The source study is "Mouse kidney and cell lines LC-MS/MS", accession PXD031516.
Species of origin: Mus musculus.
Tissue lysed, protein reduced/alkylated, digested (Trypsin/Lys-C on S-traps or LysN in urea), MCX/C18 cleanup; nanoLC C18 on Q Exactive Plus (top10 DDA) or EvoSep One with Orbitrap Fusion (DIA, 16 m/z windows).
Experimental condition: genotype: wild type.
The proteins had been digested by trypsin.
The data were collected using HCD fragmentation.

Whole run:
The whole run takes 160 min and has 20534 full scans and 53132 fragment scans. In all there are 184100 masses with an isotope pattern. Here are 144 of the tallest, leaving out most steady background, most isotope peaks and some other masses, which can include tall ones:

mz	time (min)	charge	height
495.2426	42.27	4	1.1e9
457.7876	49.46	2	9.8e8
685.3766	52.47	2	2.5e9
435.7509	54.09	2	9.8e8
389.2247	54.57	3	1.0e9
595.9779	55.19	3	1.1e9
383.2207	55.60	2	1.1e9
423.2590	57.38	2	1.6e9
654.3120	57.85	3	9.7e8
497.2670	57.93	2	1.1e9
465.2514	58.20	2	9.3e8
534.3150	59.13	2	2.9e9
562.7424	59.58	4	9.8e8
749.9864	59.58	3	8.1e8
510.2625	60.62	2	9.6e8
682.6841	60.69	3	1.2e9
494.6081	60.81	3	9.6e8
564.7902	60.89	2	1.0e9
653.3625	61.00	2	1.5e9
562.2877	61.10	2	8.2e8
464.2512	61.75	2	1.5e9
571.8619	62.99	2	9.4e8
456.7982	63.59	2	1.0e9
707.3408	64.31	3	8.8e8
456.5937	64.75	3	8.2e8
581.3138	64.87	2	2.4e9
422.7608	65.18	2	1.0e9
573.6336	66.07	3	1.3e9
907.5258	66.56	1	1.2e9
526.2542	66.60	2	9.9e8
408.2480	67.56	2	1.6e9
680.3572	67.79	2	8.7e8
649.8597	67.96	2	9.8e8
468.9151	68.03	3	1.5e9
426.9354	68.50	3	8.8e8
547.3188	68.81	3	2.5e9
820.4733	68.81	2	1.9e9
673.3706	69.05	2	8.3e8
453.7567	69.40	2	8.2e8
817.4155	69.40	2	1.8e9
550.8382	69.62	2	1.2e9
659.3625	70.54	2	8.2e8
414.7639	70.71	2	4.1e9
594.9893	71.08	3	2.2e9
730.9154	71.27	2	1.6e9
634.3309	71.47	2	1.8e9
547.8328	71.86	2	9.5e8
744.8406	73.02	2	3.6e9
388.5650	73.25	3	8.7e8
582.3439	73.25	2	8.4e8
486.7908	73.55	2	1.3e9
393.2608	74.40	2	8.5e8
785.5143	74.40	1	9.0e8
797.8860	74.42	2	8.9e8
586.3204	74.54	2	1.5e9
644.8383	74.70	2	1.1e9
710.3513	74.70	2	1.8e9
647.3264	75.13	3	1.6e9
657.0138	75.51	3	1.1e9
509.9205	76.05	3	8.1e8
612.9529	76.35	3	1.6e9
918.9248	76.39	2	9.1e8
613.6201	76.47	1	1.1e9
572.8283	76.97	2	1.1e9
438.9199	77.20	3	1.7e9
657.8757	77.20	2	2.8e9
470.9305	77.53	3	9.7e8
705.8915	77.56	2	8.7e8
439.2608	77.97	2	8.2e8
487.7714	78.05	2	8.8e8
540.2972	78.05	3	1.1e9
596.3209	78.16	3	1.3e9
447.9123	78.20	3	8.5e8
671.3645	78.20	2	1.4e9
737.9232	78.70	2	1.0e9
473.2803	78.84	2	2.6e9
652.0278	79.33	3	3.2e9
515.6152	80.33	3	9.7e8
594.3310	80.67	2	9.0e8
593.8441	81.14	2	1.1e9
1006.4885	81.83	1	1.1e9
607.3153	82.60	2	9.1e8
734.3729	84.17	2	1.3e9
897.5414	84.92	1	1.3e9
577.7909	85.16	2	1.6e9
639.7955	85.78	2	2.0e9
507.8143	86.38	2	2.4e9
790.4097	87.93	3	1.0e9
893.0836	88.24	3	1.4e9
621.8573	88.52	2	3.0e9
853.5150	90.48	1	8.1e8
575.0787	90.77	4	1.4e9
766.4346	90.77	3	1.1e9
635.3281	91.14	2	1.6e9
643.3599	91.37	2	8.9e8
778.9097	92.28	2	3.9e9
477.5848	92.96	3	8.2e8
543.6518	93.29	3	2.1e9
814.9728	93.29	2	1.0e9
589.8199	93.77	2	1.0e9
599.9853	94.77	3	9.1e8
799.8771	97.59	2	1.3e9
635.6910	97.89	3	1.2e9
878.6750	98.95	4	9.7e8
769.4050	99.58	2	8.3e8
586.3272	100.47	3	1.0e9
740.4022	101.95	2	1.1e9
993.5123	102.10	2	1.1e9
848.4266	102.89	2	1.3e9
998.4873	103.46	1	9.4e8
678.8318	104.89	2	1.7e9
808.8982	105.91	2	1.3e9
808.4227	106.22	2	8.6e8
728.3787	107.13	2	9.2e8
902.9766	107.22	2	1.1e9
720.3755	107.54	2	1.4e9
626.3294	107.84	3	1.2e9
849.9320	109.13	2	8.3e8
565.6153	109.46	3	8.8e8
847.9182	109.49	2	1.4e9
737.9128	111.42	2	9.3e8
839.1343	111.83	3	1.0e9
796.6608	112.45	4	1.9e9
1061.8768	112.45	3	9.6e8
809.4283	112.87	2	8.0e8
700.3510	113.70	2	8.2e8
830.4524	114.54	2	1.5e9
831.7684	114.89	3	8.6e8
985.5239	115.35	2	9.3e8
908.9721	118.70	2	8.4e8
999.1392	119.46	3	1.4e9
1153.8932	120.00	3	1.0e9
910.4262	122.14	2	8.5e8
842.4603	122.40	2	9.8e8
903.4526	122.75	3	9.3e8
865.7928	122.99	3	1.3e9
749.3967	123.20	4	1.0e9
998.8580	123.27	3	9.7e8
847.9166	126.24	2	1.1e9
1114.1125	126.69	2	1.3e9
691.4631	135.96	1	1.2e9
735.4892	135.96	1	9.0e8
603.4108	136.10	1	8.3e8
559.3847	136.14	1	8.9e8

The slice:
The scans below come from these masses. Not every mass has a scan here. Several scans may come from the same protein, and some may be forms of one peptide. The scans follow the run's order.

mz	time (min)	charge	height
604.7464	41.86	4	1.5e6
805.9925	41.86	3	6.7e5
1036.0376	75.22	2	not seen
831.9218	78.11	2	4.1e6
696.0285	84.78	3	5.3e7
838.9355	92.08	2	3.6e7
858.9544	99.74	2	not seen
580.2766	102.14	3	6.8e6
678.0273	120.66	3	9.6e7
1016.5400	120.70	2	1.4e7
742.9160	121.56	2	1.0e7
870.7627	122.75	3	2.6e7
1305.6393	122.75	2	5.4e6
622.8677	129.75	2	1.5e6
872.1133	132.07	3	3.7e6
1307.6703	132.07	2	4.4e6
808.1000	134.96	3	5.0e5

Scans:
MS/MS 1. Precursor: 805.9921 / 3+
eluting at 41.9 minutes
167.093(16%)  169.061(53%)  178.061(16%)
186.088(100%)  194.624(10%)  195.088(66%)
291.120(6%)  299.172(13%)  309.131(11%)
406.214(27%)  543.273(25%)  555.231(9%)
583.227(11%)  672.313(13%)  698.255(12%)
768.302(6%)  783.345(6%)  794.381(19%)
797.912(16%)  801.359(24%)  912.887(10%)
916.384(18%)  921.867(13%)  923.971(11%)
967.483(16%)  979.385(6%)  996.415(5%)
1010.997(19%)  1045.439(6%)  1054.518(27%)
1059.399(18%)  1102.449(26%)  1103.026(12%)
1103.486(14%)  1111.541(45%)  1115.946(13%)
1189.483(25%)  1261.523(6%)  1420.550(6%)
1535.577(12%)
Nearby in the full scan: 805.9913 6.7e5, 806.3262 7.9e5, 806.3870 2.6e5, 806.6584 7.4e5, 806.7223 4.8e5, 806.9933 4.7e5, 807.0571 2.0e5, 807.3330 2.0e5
Fragment annotation:
y3 406.214
y4 543.273
y5 672.313
y6 801.359
y7 916.384
y8 1045.439
y9 1102.449
y10 1189.483
y12 1420.550
y13 1535.577
y16²⁺ 921.867
y17²⁺ 979.385
y18²⁺ 1059.399
y19²⁺ 1115.946
b2 186.088
b3 299.172
b7 768.302
b9 996.415
y6-H2O 783.345
b2-NH3 169.061
internal GH-CO 167.093
internal GH 195.088
Candidates:
1. GQLC[Carbamidomethyl]DGHLDC[Carbamidomethyl]ASGEDEEHC[Carbamidomethyl]VK, 0.99
Protein: Transmembrane protease serine 4 (Tmprss4, Q8VCA5)

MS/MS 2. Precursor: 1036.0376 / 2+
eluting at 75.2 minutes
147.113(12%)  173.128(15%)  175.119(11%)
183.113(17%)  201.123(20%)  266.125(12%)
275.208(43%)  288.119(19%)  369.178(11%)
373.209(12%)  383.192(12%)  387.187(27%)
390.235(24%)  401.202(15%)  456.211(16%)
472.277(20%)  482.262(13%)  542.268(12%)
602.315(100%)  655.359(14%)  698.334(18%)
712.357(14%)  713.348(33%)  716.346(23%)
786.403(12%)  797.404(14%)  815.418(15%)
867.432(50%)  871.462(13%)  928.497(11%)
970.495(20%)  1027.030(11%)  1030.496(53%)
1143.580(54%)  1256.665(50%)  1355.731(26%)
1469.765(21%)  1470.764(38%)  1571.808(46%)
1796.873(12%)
Fragment annotation:
y1 147.113
y2 275.208
y3 390.235
y5 602.315
y7 867.432
y8 1030.496
y9 1143.580
y10 1256.665
y11 1355.731
y12 1470.764
y13 1571.808
y13²⁺ 786.403
y15²⁺ 871.462
b2 201.123
b4 387.187
b7 716.346
b8 815.418
b9 928.497
b13 1469.765
b16 1796.873
y3-NH3 373.209
y6-H2O 712.357
y6-NH3 713.348
b2-H2O 183.113
b4-H2O 369.178
b5-H2O 482.262
b7-H2O 698.334
b8-H2O 797.404
a2 173.128
precursor-H2O²⁺ 1027.030
internal HQ 266.125
internal TEG 288.119
internal TEGL 401.202
internal PDDK 456.211
Candidates:
1. VTEGLTDVILYHQPDDKK, 0.99
Protein: Heterogeneous nuclear ribonucleoprotein Q (Syncrip, Q7TMK9)

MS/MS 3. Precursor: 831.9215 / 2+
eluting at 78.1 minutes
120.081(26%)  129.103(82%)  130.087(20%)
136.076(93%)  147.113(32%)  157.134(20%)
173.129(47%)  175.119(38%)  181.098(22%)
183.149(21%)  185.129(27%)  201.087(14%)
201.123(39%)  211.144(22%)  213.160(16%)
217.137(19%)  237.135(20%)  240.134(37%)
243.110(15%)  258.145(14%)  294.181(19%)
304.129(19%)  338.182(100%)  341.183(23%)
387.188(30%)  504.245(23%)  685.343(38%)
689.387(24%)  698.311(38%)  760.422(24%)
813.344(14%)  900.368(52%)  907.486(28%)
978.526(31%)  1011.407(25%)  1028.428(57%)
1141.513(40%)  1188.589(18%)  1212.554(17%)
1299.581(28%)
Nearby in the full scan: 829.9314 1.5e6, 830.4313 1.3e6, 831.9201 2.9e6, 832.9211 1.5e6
Fragment annotation:
y1 147.113
y7 689.387
y8 760.422
y9 907.486
y10 978.526
b2 185.129
y1-H2O 129.103
y1-NH3 130.087
a2 157.134
F immonium 120.081
Candidates:
1. IAEENGAAFAGGTDLVK, 0.90
Protein: Large ribosomal subunit protein uL1m (Mrpl1, Q99N96)

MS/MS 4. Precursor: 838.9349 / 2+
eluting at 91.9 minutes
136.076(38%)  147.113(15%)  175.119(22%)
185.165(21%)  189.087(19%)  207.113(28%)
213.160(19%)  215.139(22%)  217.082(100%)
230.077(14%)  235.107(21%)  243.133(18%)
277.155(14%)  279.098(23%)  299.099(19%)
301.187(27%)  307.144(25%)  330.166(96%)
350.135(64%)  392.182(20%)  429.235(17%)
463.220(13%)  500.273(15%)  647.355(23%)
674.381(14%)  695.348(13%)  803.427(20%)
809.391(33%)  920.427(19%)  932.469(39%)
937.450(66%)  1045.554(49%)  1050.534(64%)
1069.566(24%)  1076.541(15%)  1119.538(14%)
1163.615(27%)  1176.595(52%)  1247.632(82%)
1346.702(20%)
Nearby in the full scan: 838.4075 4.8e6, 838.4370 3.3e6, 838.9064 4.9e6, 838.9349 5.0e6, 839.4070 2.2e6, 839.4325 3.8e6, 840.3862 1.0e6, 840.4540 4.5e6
Fragment annotation:
y1 147.113
y5 674.381
y6 803.427
y7 932.469
y8 1045.554
y9 1176.595
y10 1247.632
y11 1346.702
b2 217.082
b3 330.166
b4 429.235
b5 500.273
a2 189.087
internal LV-CO 185.165
internal LV 213.160
internal EL-CO 215.139
internal EL 243.133
Candidates:
1. SELVAMLEEEELRK with an M+1 precursor, 0.90

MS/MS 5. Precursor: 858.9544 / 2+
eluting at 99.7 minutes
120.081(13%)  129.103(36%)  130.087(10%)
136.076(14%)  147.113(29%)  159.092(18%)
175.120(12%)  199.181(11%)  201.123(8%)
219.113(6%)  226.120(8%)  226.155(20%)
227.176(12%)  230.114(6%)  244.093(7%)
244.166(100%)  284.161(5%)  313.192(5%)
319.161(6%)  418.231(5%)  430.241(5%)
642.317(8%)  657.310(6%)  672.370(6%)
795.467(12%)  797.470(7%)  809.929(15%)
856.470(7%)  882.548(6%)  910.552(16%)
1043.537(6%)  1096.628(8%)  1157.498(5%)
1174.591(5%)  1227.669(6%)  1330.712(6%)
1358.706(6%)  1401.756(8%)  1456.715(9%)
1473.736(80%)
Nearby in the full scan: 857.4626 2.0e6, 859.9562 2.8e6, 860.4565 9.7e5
Fragment annotation:
y1 147.113
y2 244.166
b7 797.470
b8 910.552
b9 1096.628
b10 1227.669
b11 1358.706
b12 1473.736
y1-H2O 129.103
y1-NH3 130.087
y2-H2O 226.155
b12-NH3 1456.715
a8 882.548
a11 1330.712
W immonium 159.092
Candidates:
1. RINTLQAIWMMDPK, 0.99
Protein: Heat shock protein 75 kDa, mitochondrial (Trap1, Q9CQN1)

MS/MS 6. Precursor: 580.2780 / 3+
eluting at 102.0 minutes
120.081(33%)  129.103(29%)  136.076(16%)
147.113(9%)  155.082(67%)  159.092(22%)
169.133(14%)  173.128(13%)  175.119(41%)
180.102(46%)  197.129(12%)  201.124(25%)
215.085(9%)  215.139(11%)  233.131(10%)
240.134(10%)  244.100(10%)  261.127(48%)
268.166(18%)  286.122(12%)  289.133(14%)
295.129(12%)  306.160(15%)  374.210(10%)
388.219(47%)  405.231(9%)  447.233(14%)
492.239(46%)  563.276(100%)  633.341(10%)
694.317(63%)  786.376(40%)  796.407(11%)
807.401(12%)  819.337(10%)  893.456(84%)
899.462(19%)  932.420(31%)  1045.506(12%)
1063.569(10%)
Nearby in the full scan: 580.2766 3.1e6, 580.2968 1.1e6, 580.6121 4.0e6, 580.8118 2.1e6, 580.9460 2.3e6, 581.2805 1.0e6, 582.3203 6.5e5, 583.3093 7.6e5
Fragment annotation:
y1 175.119
y2 306.160
y3 492.239
y4 563.276
y5 694.317
y6 807.401
b2 201.124
b8 932.420
b9 1045.506
y2-NH3 289.133
a2 173.128
W immonium 159.092
Candidates:
1. LSEKETEDLMAWMR, 0.99
Protein: Heat shock protein 75 kDa, mitochondrial (Trap1, Q9CQN1)

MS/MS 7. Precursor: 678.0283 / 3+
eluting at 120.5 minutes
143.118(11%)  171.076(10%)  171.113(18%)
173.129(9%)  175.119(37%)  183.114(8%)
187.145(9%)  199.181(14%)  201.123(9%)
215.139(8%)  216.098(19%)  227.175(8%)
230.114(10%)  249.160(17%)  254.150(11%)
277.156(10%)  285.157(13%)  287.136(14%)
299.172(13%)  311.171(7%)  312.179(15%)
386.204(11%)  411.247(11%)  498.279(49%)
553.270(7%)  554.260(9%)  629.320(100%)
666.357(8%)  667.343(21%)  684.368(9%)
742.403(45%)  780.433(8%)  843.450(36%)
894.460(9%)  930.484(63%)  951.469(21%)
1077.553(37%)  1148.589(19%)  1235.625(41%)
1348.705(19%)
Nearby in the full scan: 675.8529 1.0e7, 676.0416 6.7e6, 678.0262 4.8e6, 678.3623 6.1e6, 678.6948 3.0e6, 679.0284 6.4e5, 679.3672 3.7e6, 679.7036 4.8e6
Fragment annotation:
y1 175.119
y2 312.179
y3 411.247
y4 498.279
y5 629.320
y6 742.403
y7 843.450
y8 930.484
y9 1077.553
y10 1148.589
y11 1235.625
y12 1348.705
b2 171.113
b3 285.157
b4 386.204
b7 684.368
b6-H2O 553.270
b6-NH3 554.260
b7-H2O 666.357
b7-NH3 667.343
b8-NH3 780.433
a2 143.118
internal IS-CO 173.129
internal IS-H2O 183.114
internal TI-CO 187.145
internal II-CO 199.181
internal IS 201.123
internal TI 215.139
internal NT 216.098
internal II 227.175
internal TQ 230.114
internal TQG 287.136
internal QGI 299.172
Candidates:
1. LGNTQGIISAFSTIMSVHR, 0.99
Protein: ATP synthase peripheral stalk subunit OSCP, mitochondrial (Atp5po, Q9DB20)

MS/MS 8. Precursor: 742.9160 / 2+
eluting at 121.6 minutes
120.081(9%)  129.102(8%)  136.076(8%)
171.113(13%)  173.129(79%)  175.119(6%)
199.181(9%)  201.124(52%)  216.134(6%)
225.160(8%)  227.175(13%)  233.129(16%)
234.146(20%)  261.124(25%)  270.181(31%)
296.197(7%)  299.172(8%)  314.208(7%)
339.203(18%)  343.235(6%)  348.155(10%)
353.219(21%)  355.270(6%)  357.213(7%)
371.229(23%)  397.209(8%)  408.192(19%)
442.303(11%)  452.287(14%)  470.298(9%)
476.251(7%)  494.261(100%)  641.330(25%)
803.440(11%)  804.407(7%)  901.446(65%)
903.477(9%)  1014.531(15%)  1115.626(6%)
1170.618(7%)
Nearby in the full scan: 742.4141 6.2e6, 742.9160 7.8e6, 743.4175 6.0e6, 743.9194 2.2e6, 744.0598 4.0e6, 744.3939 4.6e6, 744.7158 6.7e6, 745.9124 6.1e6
Fragment annotation:
y2 234.146
y3 397.209
y4 494.261
y5 641.330
y7 901.446
y8 1014.531
y10 1170.618
b2 201.124
b3 314.208
b4 371.229
b5 470.298
y1-H2O 129.102
y2-H2O 216.134
y4-H2O 476.251
b3-H2O 296.197
b4-H2O 353.219
b5-H2O 452.287
a2 173.129
a4 343.235
a5 442.303
internal IG 171.113
internal II-CO 199.181
internal II 227.175
internal PY-CO 233.129
internal PY 261.124
internal IGV 270.181
internal PYS 348.155
internal PYF 408.192
F immonium 120.081
Y immonium 136.076
Candidates:
1. SIIGVIPYFPYSK with an M+1 precursor, 0.90

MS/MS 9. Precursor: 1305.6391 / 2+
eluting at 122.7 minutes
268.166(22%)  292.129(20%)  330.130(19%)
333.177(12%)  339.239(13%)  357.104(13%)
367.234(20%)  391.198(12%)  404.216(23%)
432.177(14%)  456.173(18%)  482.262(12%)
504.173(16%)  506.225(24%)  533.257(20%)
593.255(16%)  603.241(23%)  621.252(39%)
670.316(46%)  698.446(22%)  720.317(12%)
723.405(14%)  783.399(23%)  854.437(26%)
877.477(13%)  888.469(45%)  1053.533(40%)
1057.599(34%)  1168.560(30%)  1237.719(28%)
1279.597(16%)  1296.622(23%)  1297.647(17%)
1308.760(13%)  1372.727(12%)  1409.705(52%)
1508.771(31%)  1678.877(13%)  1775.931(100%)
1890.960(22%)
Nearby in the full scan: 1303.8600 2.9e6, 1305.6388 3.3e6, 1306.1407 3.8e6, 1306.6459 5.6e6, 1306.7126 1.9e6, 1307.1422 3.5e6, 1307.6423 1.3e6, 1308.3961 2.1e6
Fragment annotation:
y3 333.177
y4 404.216
y5 533.257
y6 670.316
y7 783.399
y8 854.437
y10 1053.533
y11 1168.560
y12 1296.622
y13 1409.705
y14 1508.771
y16 1678.877
y17 1775.931
y17²⁺ 888.469
y18 1890.960
b3 330.130
b6 621.252
b7 720.317
y12-NH3 1279.597
b5-H2O 456.173
b6-H2O 603.241
a6 593.255
internal PGL 268.166
internal SGF 292.129
internal PGLV 367.234
internal VSGF 391.198
Candidates:
1. DDVSGFVDPGLVLQDAQALHEAGEK, 0.99
Protein: Annexin A8 (Anxa8, O35640)

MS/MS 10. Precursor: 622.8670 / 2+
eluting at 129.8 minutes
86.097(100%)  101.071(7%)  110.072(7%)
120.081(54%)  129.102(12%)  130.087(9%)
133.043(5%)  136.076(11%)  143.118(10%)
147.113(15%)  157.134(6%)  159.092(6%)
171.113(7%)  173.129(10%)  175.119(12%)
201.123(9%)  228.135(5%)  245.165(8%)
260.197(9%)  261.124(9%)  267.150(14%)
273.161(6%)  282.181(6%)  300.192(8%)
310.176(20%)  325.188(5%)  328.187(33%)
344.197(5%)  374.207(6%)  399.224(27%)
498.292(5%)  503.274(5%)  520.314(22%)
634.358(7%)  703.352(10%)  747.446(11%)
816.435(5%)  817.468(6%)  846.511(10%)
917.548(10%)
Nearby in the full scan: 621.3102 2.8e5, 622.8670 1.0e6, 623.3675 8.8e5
Fragment annotation:
y1 147.113
y2 260.197
y4 520.314
y5 634.358
y6 747.446
y7 846.511
y8 917.548
b3 328.187
b4 399.224
b5 498.292
y1-H2O 129.102
y1-NH3 130.087
b3-H2O 310.176
a3 300.192
internal AV-CO 143.118
internal AV 171.113
internal SL-CO 173.129
internal SL 201.123
internal LN 228.135
internal PY 261.124
internal LNP 325.188
internal PYI 374.207
L/I immonium 86.097
Y immonium 136.076
Candidates:
1. [Formyl]-VSLAVLNPYIK, 0.85
Protein: ATP synthase peripheral stalk subunit OSCP, mitochondrial (Atp5po, Q9DB20)

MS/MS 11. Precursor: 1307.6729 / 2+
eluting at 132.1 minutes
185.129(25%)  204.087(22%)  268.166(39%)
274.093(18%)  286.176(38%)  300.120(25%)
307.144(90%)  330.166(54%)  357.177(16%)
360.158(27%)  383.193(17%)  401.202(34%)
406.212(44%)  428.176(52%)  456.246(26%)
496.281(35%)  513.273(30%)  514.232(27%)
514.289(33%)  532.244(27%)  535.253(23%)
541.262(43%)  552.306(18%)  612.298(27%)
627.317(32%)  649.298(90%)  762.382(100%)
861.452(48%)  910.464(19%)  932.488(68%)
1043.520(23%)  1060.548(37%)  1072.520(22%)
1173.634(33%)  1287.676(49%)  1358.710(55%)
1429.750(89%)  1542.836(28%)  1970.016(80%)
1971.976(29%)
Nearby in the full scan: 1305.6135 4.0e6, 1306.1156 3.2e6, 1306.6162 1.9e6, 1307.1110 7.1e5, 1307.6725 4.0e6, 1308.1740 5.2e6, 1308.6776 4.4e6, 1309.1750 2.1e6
Fragment annotation:
y2 307.144
y3 406.212
y4 535.253
y5 649.298
y6 762.382
y7 861.452
y8 932.488
y9 1060.548
y10 1173.634
y11 1287.676
y12 1358.710
y13 1429.750
y14 1542.836
y18 1970.016
b2 185.129
b3 286.176
b5 514.289
y9-NH3 1043.520
b3-H2O 268.166
b5-H2O 496.281
b6-H2O 627.317
internal PSD 300.120
internal TLD 330.166
internal DQI 357.177
internal LDM 360.158
internal ATLD 401.202
internal PSDQ 428.176
internal VINE 456.246
internal PSDQI 541.262
internal PSDQIA 612.298
Candidates:
1. IATLDMPSDQIAANLQAVINEVC[Carbamidomethyl]K, 0.98
Protein: Large ribosomal subunit protein uL1m (Mrpl1, Q99N96)

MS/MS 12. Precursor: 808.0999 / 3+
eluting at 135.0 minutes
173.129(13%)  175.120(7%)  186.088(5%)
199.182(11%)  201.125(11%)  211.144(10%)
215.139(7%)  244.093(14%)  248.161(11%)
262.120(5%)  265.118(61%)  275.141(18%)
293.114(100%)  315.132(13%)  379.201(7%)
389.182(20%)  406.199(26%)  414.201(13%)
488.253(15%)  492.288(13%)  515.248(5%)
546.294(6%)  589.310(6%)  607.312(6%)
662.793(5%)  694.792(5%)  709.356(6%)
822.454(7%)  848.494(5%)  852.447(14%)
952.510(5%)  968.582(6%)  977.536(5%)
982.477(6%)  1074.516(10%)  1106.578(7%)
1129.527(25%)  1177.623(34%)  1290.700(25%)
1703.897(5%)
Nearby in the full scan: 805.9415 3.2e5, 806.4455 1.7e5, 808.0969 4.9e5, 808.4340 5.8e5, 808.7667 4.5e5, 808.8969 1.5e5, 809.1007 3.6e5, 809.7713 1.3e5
Fragment annotation:
y2 248.161
y3 379.201
y4 492.288
y5 607.312
y7 848.494
y8 977.536
y9 1106.578
y10 1177.623
y10²⁺ 589.310
y11 1290.700
y15 1703.897
y15²⁺ 852.447
y17²⁺ 952.510
b2 293.114
b3 406.199
a2 265.118
internal TV-CO 173.129
internal AN 186.088
internal TV 201.125
internal LT 215.139
internal NE 244.093
internal ANE 315.132
internal VANE 414.201
internal KDLM 488.253
Candidates:
1. YELLTVANEVIAEEIKDLMTK, 0.99
Protein: General transcription factor IIH subunit 3 (Gtf2h3, Q8VD76)

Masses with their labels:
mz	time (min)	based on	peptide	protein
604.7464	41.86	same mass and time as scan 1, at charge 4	GQLC[Carbamidomethyl]DGHLDC[Carbamidomethyl]ASGEDEEHC[Carbamidomethyl]VK	Tmprss4
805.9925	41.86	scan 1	GQLC[Carbamidomethyl]DGHLDC[Carbamidomethyl]ASGEDEEHC[Carbamidomethyl]VK	Tmprss4
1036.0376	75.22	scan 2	VTEGLTDVILYHQPDDKK	Syncrip
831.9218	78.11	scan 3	IAEENGAAFAGGTDLVK	Mrpl1
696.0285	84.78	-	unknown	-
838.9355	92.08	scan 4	SELVAMLEEEELRK with an M+1 precursor	-
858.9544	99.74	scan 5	RINTLQAIWMMDPK	Trap1
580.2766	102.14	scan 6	LSEKETEDLMAWMR	Trap1
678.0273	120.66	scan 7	LGNTQGIISAFSTIMSVHR	Atp5po
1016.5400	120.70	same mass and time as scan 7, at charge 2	LGNTQGIISAFSTIMSVHR	Atp5po
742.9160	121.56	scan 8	SIIGVIPYFPYSK with an M+1 precursor	-
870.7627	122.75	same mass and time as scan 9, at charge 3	DDVSGFVDPGLVLQDAQALHEAGEK	Anxa8
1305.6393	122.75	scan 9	DDVSGFVDPGLVLQDAQALHEAGEK	Anxa8
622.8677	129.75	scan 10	[Formyl]-VSLAVLNPYIK	Atp5po
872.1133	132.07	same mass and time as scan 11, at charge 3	IATLDMPSDQIAANLQAVINEVC[Carbamidomethyl]K	Mrpl1
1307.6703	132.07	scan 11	IATLDMPSDQIAANLQAVINEVC[Carbamidomethyl]K	Mrpl1
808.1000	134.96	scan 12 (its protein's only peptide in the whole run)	YELLTVANEVIAEEIKDLMTK	Gtf2h3 (rests on one peptide)

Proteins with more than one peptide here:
- Scans 3 and 11: 2 peptides of Large ribosomal subunit protein uL1m (Mrpl1, Q99N96). These scans cover residues 174-190 and 262-285 of its 336 residues.
- Scans 5 and 6: 2 peptides of Heat shock protein 75 kDa, mitochondrial (Trap1, Q9CQN1). These scans cover residues 293-306 and 576-589 of its 706 residues.
- Scans 7 and 10: 2 peptides of ATP synthase peripheral stalk subunit OSCP, mitochondrial (Atp5po, Q9DB20). These scans cover residues 74-84 and 118-136 of its 213 residues.